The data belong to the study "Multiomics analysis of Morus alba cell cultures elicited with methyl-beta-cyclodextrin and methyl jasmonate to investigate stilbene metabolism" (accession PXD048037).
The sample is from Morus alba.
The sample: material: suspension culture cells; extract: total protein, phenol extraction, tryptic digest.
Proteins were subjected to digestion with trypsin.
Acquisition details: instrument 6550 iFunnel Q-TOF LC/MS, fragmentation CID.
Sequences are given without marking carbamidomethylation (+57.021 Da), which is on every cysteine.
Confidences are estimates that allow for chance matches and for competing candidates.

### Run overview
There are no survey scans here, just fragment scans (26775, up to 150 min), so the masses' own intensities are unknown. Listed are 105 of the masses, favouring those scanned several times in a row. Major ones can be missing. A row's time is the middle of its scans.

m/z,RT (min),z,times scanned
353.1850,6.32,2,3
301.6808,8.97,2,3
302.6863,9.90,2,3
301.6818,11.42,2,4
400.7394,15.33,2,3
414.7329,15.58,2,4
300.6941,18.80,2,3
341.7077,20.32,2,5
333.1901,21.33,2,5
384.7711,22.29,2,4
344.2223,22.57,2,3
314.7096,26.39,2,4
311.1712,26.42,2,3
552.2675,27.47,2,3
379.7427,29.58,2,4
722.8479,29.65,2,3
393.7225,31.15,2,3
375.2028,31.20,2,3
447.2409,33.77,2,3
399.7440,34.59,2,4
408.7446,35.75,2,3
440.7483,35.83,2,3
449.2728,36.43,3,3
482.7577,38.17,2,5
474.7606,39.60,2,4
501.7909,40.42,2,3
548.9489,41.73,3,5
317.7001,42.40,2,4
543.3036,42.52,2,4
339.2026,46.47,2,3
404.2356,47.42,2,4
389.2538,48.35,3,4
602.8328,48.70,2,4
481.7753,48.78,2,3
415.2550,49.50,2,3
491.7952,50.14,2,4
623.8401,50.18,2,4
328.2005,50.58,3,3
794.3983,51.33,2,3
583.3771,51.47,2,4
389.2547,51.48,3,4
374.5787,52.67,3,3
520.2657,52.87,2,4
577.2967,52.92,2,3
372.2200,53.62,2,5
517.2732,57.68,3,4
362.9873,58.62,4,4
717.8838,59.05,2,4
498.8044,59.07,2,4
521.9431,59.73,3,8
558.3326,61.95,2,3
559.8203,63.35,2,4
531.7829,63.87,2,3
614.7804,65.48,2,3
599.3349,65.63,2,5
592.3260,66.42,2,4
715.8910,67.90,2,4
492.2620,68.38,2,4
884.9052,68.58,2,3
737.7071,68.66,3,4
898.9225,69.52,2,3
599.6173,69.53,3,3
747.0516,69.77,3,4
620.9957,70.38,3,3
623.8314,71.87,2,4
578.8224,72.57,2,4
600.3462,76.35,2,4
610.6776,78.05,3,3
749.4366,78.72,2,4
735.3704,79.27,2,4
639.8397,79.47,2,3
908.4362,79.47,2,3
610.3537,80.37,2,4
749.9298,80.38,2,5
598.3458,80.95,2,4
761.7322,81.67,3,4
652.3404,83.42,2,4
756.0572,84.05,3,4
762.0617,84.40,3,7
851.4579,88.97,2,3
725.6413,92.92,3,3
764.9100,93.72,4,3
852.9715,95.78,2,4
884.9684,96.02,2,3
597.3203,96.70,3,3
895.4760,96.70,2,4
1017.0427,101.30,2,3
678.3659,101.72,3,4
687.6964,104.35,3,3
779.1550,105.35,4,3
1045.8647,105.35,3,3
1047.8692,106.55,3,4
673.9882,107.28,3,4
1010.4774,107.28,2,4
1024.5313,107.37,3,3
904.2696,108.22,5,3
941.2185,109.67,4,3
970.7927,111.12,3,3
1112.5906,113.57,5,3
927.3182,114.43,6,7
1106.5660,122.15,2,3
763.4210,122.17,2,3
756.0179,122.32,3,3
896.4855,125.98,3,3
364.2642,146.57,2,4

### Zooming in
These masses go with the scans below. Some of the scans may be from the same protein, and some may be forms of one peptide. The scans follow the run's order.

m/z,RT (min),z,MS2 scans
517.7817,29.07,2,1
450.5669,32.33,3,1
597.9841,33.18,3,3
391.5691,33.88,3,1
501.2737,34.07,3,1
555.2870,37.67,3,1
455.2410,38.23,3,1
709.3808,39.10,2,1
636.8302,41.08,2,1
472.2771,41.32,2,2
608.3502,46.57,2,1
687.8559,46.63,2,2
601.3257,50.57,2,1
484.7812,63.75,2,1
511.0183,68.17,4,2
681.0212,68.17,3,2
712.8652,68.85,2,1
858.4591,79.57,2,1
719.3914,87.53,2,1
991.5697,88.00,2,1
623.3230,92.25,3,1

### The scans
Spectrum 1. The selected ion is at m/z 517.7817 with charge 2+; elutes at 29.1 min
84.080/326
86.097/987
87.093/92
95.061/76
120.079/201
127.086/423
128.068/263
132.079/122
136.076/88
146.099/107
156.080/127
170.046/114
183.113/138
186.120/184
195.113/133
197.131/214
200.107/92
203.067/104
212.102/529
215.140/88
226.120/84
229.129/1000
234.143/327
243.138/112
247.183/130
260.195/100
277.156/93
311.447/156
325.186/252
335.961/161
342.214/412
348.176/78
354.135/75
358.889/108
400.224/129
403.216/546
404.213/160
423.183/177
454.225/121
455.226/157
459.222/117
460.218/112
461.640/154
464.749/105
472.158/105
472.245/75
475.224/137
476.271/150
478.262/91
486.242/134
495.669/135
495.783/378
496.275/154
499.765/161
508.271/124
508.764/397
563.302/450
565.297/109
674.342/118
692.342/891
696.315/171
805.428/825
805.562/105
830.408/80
Peak labels: 84.080 is imm K-17, 86.097 is imm L/I, 226.120 is b2-17, 234.143 is y2, 325.186 is b3-17, 342.214 is b3, 454.225 is b4-17, 476.271 is y4, 508.271 is precursor-18^2+, 508.764 is precursor-17^2+, 563.302 is y5, 674.342 is y6-18, 692.342 is y6
Suggested sequence: NKVESELSK selected as M+1 - fairly high, 95%
Protein: 14-3-3-like protein B (L484_005788, W9S924, Morus notabilis)

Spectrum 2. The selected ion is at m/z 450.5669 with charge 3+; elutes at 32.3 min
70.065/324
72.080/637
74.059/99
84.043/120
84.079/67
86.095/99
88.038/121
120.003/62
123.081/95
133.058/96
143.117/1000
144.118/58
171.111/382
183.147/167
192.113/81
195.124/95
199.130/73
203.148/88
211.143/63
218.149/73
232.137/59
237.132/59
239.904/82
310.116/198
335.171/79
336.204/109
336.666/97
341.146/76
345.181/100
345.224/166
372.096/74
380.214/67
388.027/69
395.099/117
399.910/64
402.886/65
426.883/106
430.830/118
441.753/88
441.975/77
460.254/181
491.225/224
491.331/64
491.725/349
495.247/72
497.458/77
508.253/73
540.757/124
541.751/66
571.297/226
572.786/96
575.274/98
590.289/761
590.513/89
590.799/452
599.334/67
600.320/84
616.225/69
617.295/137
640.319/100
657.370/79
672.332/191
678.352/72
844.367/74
Peak labels: 70.065 is imm P, 72.080 is imm V, 86.095 is imm L/I, 88.038 is imm D, 143.117 is a2, 171.111 is b2, 232.137 is y2, 237.132 is int. VH, 310.116 is int. HGD, 336.666 is y6^2+, 345.224 is y3, 426.883 is y12^3+, 460.254 is y4, 491.225 is y9^2+, 540.757 is y10^2+, 575.274 is y5, 590.289 is y11^2+, 672.332 is y6, 678.352 is b7, 844.367 is y8
Suggested sequence: AVVVHGDPDDLGR - high, 99%
Protein: superoxide dismutase (L484_010230, W9RSS6, Morus notabilis)

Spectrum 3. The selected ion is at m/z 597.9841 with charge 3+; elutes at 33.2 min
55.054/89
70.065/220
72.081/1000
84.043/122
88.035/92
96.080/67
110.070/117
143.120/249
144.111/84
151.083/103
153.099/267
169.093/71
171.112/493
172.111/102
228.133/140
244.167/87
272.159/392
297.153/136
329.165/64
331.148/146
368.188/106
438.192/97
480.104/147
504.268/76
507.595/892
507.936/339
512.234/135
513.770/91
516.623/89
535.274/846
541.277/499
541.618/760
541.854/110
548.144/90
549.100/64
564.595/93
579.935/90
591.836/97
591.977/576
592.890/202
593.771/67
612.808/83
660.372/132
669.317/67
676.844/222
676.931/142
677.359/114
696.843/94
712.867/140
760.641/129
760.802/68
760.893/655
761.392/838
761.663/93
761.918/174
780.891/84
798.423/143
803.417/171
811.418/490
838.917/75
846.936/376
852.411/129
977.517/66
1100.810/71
Peak labels: 70.065 is imm P, 72.081 is imm V, 84.043 is imm E-18, 110.070 is imm H, 143.120 is a2, 171.112 is b2, 244.167 is a3, 272.159 is b3, 297.153 is int. PAQ, 504.268 is y8-18^2+, 507.595 is y13^3+, 541.277 is y14^3+, 591.977 is precursor-18^3+, 660.372 is y5, 676.844 is y11^2+, 760.893 is y13^2+, 761.392 is y13^2+ 13C, 811.418 is y14^2+, 846.936 is y15^2+, 977.517 is b10-18
Suggested sequence: VATPAQAQEVHDELRK - fairly high, 90%
Protein: Triosephosphate isomerase, cytosolic (L484_010743, W9S728, Morus notabilis)

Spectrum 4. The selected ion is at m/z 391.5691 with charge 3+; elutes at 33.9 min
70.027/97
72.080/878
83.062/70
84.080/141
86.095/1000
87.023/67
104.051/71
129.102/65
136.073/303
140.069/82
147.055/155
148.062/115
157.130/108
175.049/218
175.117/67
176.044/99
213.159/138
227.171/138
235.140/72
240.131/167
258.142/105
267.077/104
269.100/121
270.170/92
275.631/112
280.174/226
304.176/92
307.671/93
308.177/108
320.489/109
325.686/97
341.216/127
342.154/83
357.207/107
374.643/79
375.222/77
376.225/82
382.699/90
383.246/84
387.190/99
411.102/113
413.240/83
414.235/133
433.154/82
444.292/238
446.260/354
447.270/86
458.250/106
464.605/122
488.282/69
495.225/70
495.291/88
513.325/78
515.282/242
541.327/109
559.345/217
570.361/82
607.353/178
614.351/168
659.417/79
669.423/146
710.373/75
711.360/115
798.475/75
Peak labels: 72.080 is imm V, 84.080 is imm K-17, 86.095 is imm L/I, 129.102 is y1-18, 258.142 is b5^2+, 280.174 is y5^2+, 357.207 is y3-18, 375.222 is y3, 413.240 is int. LAVE, 414.235 is int. KEGV, 446.260 is y4, 515.282 is b5, 541.327 is y5-18, 559.345 is y5, 614.351 is b6, 798.475 is b8
Suggested sequence: TKEGVVLAVEK - fairly high, 90%
Protein: Proteasome subunit alpha type (L484_024735, W9RD00, Morus notabilis)

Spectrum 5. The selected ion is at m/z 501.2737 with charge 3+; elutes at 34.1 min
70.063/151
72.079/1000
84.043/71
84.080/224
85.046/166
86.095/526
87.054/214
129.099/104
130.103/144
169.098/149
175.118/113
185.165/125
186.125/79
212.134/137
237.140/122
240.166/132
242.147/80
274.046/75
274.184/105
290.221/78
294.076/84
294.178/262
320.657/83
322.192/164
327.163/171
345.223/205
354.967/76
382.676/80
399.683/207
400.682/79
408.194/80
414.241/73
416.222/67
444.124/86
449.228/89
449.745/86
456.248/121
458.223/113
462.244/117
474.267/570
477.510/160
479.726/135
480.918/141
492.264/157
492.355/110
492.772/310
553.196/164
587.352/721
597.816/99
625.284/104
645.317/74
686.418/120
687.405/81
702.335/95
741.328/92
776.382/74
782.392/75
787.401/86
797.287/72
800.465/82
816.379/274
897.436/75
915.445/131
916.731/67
Peak labels: 72.079 is imm V, 84.043 is imm E-18, 84.080 is imm K-17, 86.095 is imm L/I, 87.054 is imm N, 175.118 is y1, 186.125 is int. KG, 274.184 is y2, 294.178 is y5^2+, 345.223 is y3, 399.683 is b9-18^2+, 416.222 is b4, 449.228 is b10-18^2+, 456.248 is y4-18, 458.223 is b10^2+, 474.267 is y4, 587.352 is y5, 645.317 is b7, 686.418 is y6, 702.335 is b8, 800.465 is y7, 816.379 is b9, 897.436 is b10-18, 915.445 is b10
Suggested sequence: TKGEAGTGNVIEAVR - high, 99%
Protein: pyridoxal 5'-phosphate synthase (glutamine hydrolyzing) (L484_022003, W9RXB1, Morus notabilis)

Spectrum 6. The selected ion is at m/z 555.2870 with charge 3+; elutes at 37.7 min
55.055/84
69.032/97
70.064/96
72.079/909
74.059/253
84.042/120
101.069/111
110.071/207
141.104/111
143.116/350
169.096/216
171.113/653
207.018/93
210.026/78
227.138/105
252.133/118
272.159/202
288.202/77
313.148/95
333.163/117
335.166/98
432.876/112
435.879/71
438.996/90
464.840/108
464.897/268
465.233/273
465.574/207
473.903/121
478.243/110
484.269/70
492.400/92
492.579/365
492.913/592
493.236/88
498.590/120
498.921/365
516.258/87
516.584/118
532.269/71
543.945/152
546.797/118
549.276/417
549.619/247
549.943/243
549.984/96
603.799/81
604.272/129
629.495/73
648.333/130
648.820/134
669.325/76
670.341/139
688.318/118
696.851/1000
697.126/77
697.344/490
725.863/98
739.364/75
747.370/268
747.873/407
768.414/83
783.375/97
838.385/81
Relative to scan 3, the neutral mass is about 128.09 Da lighter. Shared peaks include scan 3's b2 and b3. Moved by the same mass, divided by the ion's charge: scan 3's y5 to 532.269 (y4 here), y13^2+ to 696.851 (y12^2+ here), y13^3+ to 464.897 (y12^3+ here), y14^2+ to 747.370 (y13^2+ here).
Peak labels: 70.064 is imm P, 72.079 is imm V, 74.059 is imm T, 110.071 is imm H, 143.116 is a2, 169.096 is int. PA, 171.113 is b2, 272.159 is b3, 288.202 is y2, 335.166 is y5^2+, 464.897 is y12^3+, 465.233 is y12^3+ 13C, 532.269 is y4, 549.276 is precursor-18^3+, 549.619 is precursor-17^3+, 603.799 is y10-18^2+, 648.333 is y11^2+, 669.325 is y5, 696.851 is y12^2+, 747.370 is y13^2+, 747.873 is y13^2+ 13C, 768.414 is y6
Suggested sequence: VATPAQAQEVHDELR - high, 99%
Protein: Triosephosphate isomerase, cytosolic (L484_010743, W9S728, Morus notabilis)

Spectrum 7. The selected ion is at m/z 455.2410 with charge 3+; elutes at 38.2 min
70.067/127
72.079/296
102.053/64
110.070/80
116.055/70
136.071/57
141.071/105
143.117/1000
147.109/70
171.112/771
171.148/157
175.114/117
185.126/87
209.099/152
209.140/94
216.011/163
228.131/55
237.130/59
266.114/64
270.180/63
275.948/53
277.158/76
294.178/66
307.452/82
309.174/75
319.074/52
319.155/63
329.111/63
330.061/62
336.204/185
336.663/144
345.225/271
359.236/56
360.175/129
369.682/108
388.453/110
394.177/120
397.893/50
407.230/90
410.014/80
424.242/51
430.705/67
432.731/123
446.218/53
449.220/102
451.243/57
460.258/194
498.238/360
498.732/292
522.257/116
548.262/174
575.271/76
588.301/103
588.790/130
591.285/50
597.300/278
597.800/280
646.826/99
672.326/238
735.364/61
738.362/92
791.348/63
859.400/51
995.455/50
Peak labels: no assignments
Suggested sequence: unassigned

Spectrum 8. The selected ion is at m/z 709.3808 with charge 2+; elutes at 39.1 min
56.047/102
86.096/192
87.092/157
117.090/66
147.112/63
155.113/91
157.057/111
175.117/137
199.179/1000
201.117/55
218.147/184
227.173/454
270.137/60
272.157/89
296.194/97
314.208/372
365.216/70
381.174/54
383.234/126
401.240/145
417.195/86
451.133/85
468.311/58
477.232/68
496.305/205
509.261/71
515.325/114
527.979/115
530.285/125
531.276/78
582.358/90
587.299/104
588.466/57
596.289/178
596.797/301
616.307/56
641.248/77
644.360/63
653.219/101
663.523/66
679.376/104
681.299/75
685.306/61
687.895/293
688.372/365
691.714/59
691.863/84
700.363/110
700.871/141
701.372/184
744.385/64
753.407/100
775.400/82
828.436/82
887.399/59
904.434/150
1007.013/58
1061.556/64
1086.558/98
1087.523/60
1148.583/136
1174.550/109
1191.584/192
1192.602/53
Peak labels: 86.096 is imm L/I, 147.112 is y1, 199.179 is a2, 218.147 is y2, 227.173 is b2, 296.194 is b3-18, 314.208 is b3, 383.234 is b4-18, 401.240 is b4, 417.195 is int. SSIE, 496.305 is b5-18, 509.261 is y8^2+, 587.299 is y10-18^2+, 596.289 is y10^2+, 700.363 is precursor-18^2+, 700.871 is precursor-17^2+, 701.372 is precursor-17^2+ 13C, 753.407 is b7-18, 775.400 is y6, 887.399 is y7-17, 904.434 is y7, 1086.558 is y9-18, 1087.523 is y9-17, 1174.550 is y10-17, 1191.584 is y10
Suggested sequence: ILSSIEQK[+43.0058]EEAK - medium, 75%
Protein: 14-3-3-like protein B (L484_005788, W9S924, Morus notabilis), if the peptide is right

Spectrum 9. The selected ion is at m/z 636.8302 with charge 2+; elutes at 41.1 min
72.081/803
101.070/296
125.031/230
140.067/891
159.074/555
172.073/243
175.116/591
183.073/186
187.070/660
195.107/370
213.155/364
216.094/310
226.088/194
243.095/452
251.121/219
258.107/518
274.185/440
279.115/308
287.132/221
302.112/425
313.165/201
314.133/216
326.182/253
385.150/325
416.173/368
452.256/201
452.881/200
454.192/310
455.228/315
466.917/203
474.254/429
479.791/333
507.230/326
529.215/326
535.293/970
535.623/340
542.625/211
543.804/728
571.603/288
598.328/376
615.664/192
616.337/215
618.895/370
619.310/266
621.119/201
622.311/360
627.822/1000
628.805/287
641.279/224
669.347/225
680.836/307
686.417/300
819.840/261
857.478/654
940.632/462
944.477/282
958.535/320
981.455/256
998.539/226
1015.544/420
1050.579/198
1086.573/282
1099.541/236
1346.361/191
Relative to scan 5, the neutral mass is about 229.15 Da lighter. The peaks in common include scan 5's y1, y2 and y6. Moved by the same mass: scan 5's b4 to 187.070 (b2 here), b7 to 416.173 (b5 here).
Peak labels: 72.081 is imm V, 159.074 is a2, 175.116 is y1, 187.070 is b2, 258.107 is b3, 274.185 is y2, 287.132 is int. AGTG, 416.173 is b5, 535.293 is y11-17^2+, 543.804 is y11^2+, 627.822 is precursor-18^2+, 686.417 is y6, 857.478 is y8, 958.535 is y9, 981.455 is b11-18, 1015.544 is y10, 1086.573 is y11
Suggested sequence: GEAGTGNVIEAVR - high, 99%
Protein: pyridoxal 5'-phosphate synthase (glutamine hydrolyzing) (L484_022003, W9RXB1, Morus notabilis)

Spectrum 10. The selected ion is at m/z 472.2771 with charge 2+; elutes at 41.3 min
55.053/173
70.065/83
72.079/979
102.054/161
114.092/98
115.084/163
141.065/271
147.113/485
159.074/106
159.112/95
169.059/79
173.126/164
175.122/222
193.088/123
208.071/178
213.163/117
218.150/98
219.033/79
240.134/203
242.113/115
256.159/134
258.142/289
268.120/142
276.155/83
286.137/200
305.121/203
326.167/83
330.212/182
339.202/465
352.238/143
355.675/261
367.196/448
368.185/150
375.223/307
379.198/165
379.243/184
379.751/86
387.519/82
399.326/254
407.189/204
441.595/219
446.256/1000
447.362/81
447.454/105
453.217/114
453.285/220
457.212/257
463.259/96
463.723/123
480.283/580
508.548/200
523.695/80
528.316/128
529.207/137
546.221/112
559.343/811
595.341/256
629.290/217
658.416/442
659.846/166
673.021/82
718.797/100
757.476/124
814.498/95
Against scan 4, the neutral mass is about 229.15 Da lighter. The peaks in common include scan 4's y3, y4 and y5. Shifted by that mass: that scan's b5 to 286.137 (b3 here).
Peak labels: 72.079 is imm V, 102.054 is a1, 147.113 is y1, 159.074 is a2, 169.059 is b2-18, 258.142 is a3, 276.155 is y2, 286.137 is b3, 367.196 is b4-18, 375.223 is y3, 379.243 is y7^2+, 446.256 is y4, 480.283 is b5-18, 559.343 is y5, 658.416 is y6, 757.476 is y7, 814.498 is y8
Suggested sequence: EGVVLAVEK - high, 99%
Protein: Proteasome subunit alpha type (L484_024735, W9RD00, Morus notabilis)

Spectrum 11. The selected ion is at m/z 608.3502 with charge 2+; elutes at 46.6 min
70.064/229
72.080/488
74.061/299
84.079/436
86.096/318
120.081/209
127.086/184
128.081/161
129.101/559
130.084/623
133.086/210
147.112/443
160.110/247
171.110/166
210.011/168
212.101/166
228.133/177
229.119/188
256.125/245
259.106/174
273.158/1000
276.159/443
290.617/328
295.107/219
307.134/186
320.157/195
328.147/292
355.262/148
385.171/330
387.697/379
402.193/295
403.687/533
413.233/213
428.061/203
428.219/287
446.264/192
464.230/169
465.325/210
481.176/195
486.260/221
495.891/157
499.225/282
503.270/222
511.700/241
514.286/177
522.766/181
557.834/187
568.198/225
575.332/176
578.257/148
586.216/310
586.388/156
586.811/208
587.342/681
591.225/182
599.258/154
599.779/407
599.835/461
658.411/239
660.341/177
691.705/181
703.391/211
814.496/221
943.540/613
Relative to scan 10, this peptide measures about 272.15 Da heavier. The peaks in common include scan 10's y1, y2, y4, y6 and y8.
Peak labels: 72.080 is imm V, 74.061 is a1, 84.079 is imm K-17, 86.096 is imm L/I, 129.101 is y1-18, 130.084 is y1-17, 147.112 is y1, 256.125 is b2-17, 273.158 is b2, 276.159 is y2, 385.171 is b3-17, 402.193 is b3, 446.264 is y4, 557.834 is y10^2+, 599.835 is precursor-17^2+, 658.411 is y6, 814.496 is y8, 943.540 is y9
Suggested sequence: TK[+43.0058]EGVVLAVEK - fairly high, 85% / [+43.0058]-TKEGVVLAVEK - very low, 5%
The fragments leave the site open.
Protein: Proteasome subunit alpha type (L484_024735, W9RD00, Morus notabilis)

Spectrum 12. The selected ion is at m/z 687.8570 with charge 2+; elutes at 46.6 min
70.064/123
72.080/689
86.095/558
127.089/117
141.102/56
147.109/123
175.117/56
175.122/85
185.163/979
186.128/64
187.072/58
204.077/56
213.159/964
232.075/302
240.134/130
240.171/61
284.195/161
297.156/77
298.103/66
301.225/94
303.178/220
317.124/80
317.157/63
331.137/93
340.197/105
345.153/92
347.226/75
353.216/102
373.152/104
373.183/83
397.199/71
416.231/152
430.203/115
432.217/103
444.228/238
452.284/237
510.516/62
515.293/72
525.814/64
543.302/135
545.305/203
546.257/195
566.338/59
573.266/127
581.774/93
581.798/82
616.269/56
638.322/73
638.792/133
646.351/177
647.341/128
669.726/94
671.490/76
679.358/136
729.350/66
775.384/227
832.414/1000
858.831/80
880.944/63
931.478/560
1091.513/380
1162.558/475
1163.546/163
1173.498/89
Peak labels: 72.080 is imm V, 86.095 is imm L/I, 175.117 is y1, 185.163 is a2, 187.072 is int. GE, 213.159 is b2, 232.075 is int. AC, 284.195 is b3, 303.178 is y2, 416.231 is a4, 432.217 is y3, 444.228 is b4, 543.302 is b5, 545.305 is y4, 546.257 is y9^2+, 573.266 is y10-17^2+, 581.774 is y10^2+, 638.322 is y11^2+, 646.351 is y5, 729.350 is b7, 775.384 is y6, 832.414 is y7, 931.478 is y8, 1091.513 is y9, 1162.558 is y10
Suggested sequence: VIACVGETLEQR - high, 99%
Protein: Triosephosphate isomerase, cytosolic (L484_010743, W9S728, Morus notabilis)

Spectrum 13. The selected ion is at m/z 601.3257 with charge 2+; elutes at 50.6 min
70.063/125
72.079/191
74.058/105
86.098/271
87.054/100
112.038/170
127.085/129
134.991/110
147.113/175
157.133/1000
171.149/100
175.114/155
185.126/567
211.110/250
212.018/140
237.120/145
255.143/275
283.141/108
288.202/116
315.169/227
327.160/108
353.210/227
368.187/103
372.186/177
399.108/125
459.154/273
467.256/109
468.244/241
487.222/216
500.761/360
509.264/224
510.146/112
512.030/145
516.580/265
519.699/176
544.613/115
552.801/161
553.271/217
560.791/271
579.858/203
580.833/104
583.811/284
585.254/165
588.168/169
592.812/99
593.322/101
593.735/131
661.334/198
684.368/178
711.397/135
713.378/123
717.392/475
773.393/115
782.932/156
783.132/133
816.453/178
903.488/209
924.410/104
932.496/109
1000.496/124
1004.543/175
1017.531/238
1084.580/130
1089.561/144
Peak labels: 72.079 is imm V, 86.098 is imm L/I, 87.054 is imm N, 157.133 is a2, 185.126 is b2, 288.202 is y2, 368.187 is b4-18, 372.186 is int. ANSV, 467.256 is b5-18, 468.244 is b5-17, 500.761 is y9-17^2+, 509.264 is y9^2+, 592.812 is precursor-17^2+, 713.378 is b7, 717.392 is y6, 816.453 is y7, 903.488 is y8, 1000.496 is y9-17, 1017.531 is y9
Suggested sequence: LANSVDLNSLR - fairly high, 90%
Protein: quinol--cytochrome-c reductase (L484_007559, W9QM11, Morus notabilis)

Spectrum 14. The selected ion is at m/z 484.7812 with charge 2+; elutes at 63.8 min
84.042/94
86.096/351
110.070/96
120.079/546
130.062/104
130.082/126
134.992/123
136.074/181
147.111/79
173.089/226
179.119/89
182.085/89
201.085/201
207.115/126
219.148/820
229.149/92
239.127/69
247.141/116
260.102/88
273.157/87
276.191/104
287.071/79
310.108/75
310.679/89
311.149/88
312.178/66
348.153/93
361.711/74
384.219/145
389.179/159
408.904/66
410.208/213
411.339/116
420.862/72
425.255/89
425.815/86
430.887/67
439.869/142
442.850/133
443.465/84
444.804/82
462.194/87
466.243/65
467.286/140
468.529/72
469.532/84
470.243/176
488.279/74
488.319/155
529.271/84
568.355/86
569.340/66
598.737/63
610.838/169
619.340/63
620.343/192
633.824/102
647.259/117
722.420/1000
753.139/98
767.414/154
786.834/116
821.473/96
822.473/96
Peak labels: 86.096 is imm L/I, 120.079 is imm F, 136.074 is imm Y, 219.148 is a2, 247.141 is b2, 361.711 is y6^2+, 410.208 is b3, 488.319 is y4, 722.420 is y6, 821.473 is y7, 822.473 is y7 13C
Suggested sequence: FVYASLIR - fairly high, 95%
Protein: quinol--cytochrome-c reductase (L484_007559, W9QM11, Morus notabilis)

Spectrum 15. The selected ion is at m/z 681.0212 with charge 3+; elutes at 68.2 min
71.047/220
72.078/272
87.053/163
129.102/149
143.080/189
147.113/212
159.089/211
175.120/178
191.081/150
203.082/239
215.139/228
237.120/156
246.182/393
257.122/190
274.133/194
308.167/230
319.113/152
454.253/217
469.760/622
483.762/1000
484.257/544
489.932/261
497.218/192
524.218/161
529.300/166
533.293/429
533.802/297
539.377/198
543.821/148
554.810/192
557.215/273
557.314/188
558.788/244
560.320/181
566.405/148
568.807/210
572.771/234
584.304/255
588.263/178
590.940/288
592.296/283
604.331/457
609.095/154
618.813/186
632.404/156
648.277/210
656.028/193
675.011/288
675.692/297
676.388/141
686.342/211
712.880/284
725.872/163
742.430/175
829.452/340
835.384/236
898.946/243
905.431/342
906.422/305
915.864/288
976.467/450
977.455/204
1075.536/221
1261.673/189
Peak labels: 72.078 is imm V, 129.102 is y1-18, 147.113 is y1, 159.089 is imm W, 246.182 is y2, 483.762 is b8^2+, 497.218 is int. PDFH, 533.293 is b9^2+, 568.807 is b10^2+, 592.296 is y4, 604.331 is b11^2+, 675.011 is precursor-18^3+, 829.452 is b7, 905.431 is y7, 976.467 is y8, 1075.536 is y9
Suggested sequence: SLLRPDFHVAAQNCWVK - high, 99%
Protein: Triosephosphate isomerase, cytosolic (L484_010743, W9S728, Morus notabilis)

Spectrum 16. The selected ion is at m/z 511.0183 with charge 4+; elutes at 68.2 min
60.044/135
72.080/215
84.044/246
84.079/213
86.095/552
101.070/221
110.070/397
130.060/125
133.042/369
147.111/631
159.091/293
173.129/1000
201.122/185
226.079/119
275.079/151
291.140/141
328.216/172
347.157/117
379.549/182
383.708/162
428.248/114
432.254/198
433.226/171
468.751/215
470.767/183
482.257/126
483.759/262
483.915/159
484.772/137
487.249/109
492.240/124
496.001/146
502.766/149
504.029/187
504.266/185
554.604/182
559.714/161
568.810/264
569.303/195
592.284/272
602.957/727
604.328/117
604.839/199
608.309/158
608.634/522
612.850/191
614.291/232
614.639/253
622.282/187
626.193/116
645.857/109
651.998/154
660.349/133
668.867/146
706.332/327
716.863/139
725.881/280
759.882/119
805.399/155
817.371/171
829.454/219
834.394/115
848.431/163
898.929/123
Same neutral mass as scan 15, in a different charge state and at about the same time. The peaks in common include that scan's b7, b8^2+, b10^2+, b11^2+, y1 and y4.
Peak labels: 60.044 is a1, 72.080 is imm V, 84.044 is imm Q-17, 84.079 is imm K-17, 86.095 is imm L/I, 101.070 is imm Q, 110.070 is imm H, 133.042 is imm C(cam), 147.111 is y1, 159.091 is imm W, 173.129 is a2, 201.122 is b2, 275.079 is int. NC, 379.549 is b10^3+, 432.254 is y3, 483.759 is b8^2+, 483.915 is b13^3+, 492.240 is y12^3+, 568.810 is b10^2+, 592.284 is y4, 604.328 is b11^2+, 651.998 is y16^3+, 706.332 is y5, 716.863 is b13-17^2+, 805.399 is b14^2+, 817.371 is y6-17, 829.454 is b7, 834.394 is y6
Suggested sequence: SLLRPDFHVAAQNCWVK - high, 99%
Protein: Triosephosphate isomerase, cytosolic (L484_010743, W9S728, Morus notabilis)

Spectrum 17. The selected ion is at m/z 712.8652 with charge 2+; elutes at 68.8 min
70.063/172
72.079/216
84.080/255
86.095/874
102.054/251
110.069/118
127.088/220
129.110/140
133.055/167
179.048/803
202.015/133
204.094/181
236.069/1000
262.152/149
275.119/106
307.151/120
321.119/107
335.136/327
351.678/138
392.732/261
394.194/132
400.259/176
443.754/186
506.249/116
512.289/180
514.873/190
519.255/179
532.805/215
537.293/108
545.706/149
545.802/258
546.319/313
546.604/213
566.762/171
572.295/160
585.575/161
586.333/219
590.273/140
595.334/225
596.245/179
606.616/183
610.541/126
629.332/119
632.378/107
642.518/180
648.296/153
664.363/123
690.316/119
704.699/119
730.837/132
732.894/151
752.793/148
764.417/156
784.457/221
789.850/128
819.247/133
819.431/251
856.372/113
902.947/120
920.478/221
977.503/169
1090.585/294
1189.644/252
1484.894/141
Peak labels: 70.063 is imm P, 72.079 is imm V, 86.095 is imm L/I, 110.069 is imm H, 179.048 is y1, 236.069 is y2, 335.136 is y3, 351.678 is b7-18^2+, 545.802 is b11^2+, 586.333 is b12-18^2+, 595.334 is b12^2+, 819.431 is b8, 920.478 is b9, 977.503 is b10, 1090.585 is b11, 1189.644 is b12
Suggested sequence: HPDAVTVVTGIVGC - medium, 75%
Protein: 1-deoxy-D-xylulose-5-phosphate reductoisomerase (DXR, A0A1D8KVV4, Morus alba), if the peptide is right

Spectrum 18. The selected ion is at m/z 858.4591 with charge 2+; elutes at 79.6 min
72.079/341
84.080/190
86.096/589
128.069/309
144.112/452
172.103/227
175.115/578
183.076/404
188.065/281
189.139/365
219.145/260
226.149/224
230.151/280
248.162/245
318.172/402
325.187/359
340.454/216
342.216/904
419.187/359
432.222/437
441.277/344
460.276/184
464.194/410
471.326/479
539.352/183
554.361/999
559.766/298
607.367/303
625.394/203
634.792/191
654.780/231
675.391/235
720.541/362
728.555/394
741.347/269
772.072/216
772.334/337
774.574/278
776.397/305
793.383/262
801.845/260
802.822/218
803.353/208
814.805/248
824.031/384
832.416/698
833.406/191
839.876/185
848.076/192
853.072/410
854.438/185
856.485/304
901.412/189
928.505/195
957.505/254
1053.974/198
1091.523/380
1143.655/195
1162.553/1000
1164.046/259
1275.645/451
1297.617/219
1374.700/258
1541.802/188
Relative to scan 12, the neutral mass is about 341.20 Da heavier. Shared peaks include that scan's y3, y7, y9 and y10. Shifted by that mass: that scan's b2 to 554.361 (b5 here), b3 to 625.394 (b6 here).
Peak labels: 72.079 is imm V, 86.096 is imm L/I, 325.187 is b3-17, 342.216 is b3, 432.222 is y3, 441.277 is b4, 554.361 is b5, 625.394 is b6, 832.416 is y7, 1091.523 is y9, 1162.553 is y10, 1275.645 is y11, 1374.700 is y12, 1541.802 is b14
Suggested sequence: GLK[+43.0058]VIACVGETLEQR - medium, 65% / [+43.0058]-GLKVIACVGETLEQR - very low, 15%
The fragments leave the site open.
Protein: Triosephosphate isomerase, cytosolic (L484_010743, W9S728, Morus notabilis)

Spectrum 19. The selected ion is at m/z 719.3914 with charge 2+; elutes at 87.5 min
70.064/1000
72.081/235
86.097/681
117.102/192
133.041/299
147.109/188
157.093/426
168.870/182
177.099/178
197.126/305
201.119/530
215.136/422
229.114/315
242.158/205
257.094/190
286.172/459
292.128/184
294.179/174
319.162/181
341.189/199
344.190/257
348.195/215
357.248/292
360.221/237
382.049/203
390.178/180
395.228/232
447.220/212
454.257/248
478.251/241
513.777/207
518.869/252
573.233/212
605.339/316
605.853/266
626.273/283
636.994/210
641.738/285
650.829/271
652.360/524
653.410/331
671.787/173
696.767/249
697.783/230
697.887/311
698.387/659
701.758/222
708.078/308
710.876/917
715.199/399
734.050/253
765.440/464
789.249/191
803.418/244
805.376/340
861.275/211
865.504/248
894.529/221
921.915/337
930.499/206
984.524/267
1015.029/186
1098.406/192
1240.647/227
Peak labels: 86.097 is imm L/I, 133.041 is imm C(cam), 201.119 is a2, 229.114 is b2, 294.179 is y2, 395.228 is y3, 513.777 is b9-17^2+, 605.339 is y10^2+, 652.360 is y6, 710.876 is precursor-17^2+, 765.440 is y7
Suggested sequence: LDLCK[+43.0058]LGSLTFK - low, 40%
Protein: 1-deoxy-D-xylulose-5-phosphate reductoisomerase (DXR, A0A1D8KVV4, Morus alba), if the peptide is right

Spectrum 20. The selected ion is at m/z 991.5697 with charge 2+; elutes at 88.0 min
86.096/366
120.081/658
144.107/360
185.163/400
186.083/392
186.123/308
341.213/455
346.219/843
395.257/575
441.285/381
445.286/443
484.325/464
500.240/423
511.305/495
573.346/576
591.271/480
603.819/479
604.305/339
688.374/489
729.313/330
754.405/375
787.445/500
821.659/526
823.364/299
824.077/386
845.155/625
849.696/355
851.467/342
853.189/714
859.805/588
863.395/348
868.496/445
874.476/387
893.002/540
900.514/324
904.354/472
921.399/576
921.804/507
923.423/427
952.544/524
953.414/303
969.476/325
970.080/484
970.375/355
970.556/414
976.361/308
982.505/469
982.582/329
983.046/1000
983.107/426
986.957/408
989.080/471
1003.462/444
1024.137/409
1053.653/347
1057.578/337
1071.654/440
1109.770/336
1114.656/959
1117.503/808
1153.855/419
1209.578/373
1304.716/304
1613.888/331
Peak labels: 86.096 is imm L/I, 346.219 is y2, 445.286 is y3, 573.346 is y4, 688.374 is y5, 787.445 is y6, 851.467 is b10-17, 868.496 is b10, 900.514 is y7, 983.046 is precursor-17^2+, 1114.656 is y9, 1613.888 is y15
Suggested sequence: VVGLAAGSNVTLLVDQVK[+43.0058]R - low, 40%
Protein: 1-deoxy-D-xylulose-5-phosphate reductoisomerase (DXR, A0A1D8KVV4, Morus alba), if the peptide is right

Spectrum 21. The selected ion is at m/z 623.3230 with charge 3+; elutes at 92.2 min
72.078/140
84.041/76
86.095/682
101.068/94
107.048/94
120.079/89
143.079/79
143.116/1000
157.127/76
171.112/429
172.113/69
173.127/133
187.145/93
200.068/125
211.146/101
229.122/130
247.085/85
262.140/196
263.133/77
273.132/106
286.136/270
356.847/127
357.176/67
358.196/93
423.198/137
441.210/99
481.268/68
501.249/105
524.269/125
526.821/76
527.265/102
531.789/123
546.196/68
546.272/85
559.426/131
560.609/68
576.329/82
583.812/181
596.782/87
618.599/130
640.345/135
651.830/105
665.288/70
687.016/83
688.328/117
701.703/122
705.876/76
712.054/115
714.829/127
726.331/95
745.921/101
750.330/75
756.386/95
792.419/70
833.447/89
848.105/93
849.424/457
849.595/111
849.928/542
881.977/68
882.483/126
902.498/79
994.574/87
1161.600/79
Peak labels: 86.095 is imm L/I, 143.116 is a2, 171.112 is b2, 262.140 is y2, 286.136 is b3, 357.176 is b4, 527.265 is y9^2+, 583.812 is y10^2+, 640.345 is y11^2+, 705.876 is y12^2+, 756.386 is y13^2+, 849.424 is y15^2+, 849.928 is y15^2+ 13C
Suggested sequence: GIDATMILHDLPLSEDK - high, 99%
Protein: 4-hydroxy-3-methylbut-2-en-1-yl diphosphate synthase (ferredoxin), chloroplastic (HDS, A0A1D8KVW1, Morus alba)

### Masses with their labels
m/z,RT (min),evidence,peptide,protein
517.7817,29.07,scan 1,NKVESELSK selected as M+1,14-3-3-like protein B (W9S924)
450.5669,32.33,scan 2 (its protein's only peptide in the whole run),AVVVHGDPDDLGR,superoxide dismutase (W9RSS6) (rests on one peptide)
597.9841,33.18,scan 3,VATPAQAQEVHDELRK,"Triosephosphate isomerase, cytosolic (W9S728)"
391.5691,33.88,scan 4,TKEGVVLAVEK,Proteasome subunit alpha type (W9RD00)
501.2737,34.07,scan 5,TKGEAGTGNVIEAVR,pyridoxal 5'-phosphate synthase (glutamine hydrolyzing) (W9RXB1)
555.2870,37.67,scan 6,VATPAQAQEVHDELR,"Triosephosphate isomerase, cytosolic (W9S728)"
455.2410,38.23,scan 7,no label,-
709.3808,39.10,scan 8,ILSSIEQK[+43.0058]EEAK (uncertain),"14-3-3-like protein B (W9S924), if the peptide is right"
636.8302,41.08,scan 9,GEAGTGNVIEAVR,pyridoxal 5'-phosphate synthase (glutamine hydrolyzing) (W9RXB1)
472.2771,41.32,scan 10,EGVVLAVEK,Proteasome subunit alpha type (W9RD00)
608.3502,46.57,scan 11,TK[+43.0058]EGVVLAVEK (site uncertain),Proteasome subunit alpha type (W9RD00)
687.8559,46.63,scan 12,VIACVGETLEQR,"Triosephosphate isomerase, cytosolic (W9S728)"
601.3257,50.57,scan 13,LANSVDLNSLR,quinol--cytochrome-c reductase (W9QM11)
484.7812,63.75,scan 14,FVYASLIR,quinol--cytochrome-c reductase (W9QM11)
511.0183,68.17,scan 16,SLLRPDFHVAAQNCWVK,"Triosephosphate isomerase, cytosolic (W9S728)"
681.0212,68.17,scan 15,SLLRPDFHVAAQNCWVK,"Triosephosphate isomerase, cytosolic (W9S728)"
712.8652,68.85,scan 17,HPDAVTVVTGIVGC (uncertain),"DXR, if the peptide is right"
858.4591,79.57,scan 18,GLK[+43.0058]VIACVGETLEQR (site uncertain),"Triosephosphate isomerase, cytosolic (W9S728)"
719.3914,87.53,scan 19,LDLCK[+43.0058]LGSLTFK (only a guess),"DXR, if the peptide is right"
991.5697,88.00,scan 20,VVGLAAGSNVTLLVDQVK[+43.0058]R (only a guess),"DXR, if the peptide is right"
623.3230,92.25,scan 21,GIDATMILHDLPLSEDK,HDS

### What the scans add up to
- Scans 3, 6, 12, 15, 16 and 18: 5 peptides of Triosephosphate isomerase, cytosolic (L484_010743, W9S728, Morus notabilis). These scans cover residues 54-70, 121-135 and 176-191 of its 254 residues.
- Scans 4, 10 and 11: 2 peptides of Proteasome subunit alpha type (L484_024735, W9RD00, Morus notabilis). These scans cover residues 52-62 of its 247 residues.
- Scans 5 and 9: 2 peptides of pyridoxal 5'-phosphate synthase (glutamine hydrolyzing) (L484_022003, W9RXB1, Morus notabilis). These scans cover residues 165-179 of its 310 residues.
- Scans 13 and 14: 2 peptides of quinol--cytochrome-c reductase (L484_007559, W9QM11, Morus notabilis). These scans cover residues 130-137 and 193-203 of its 281 residues.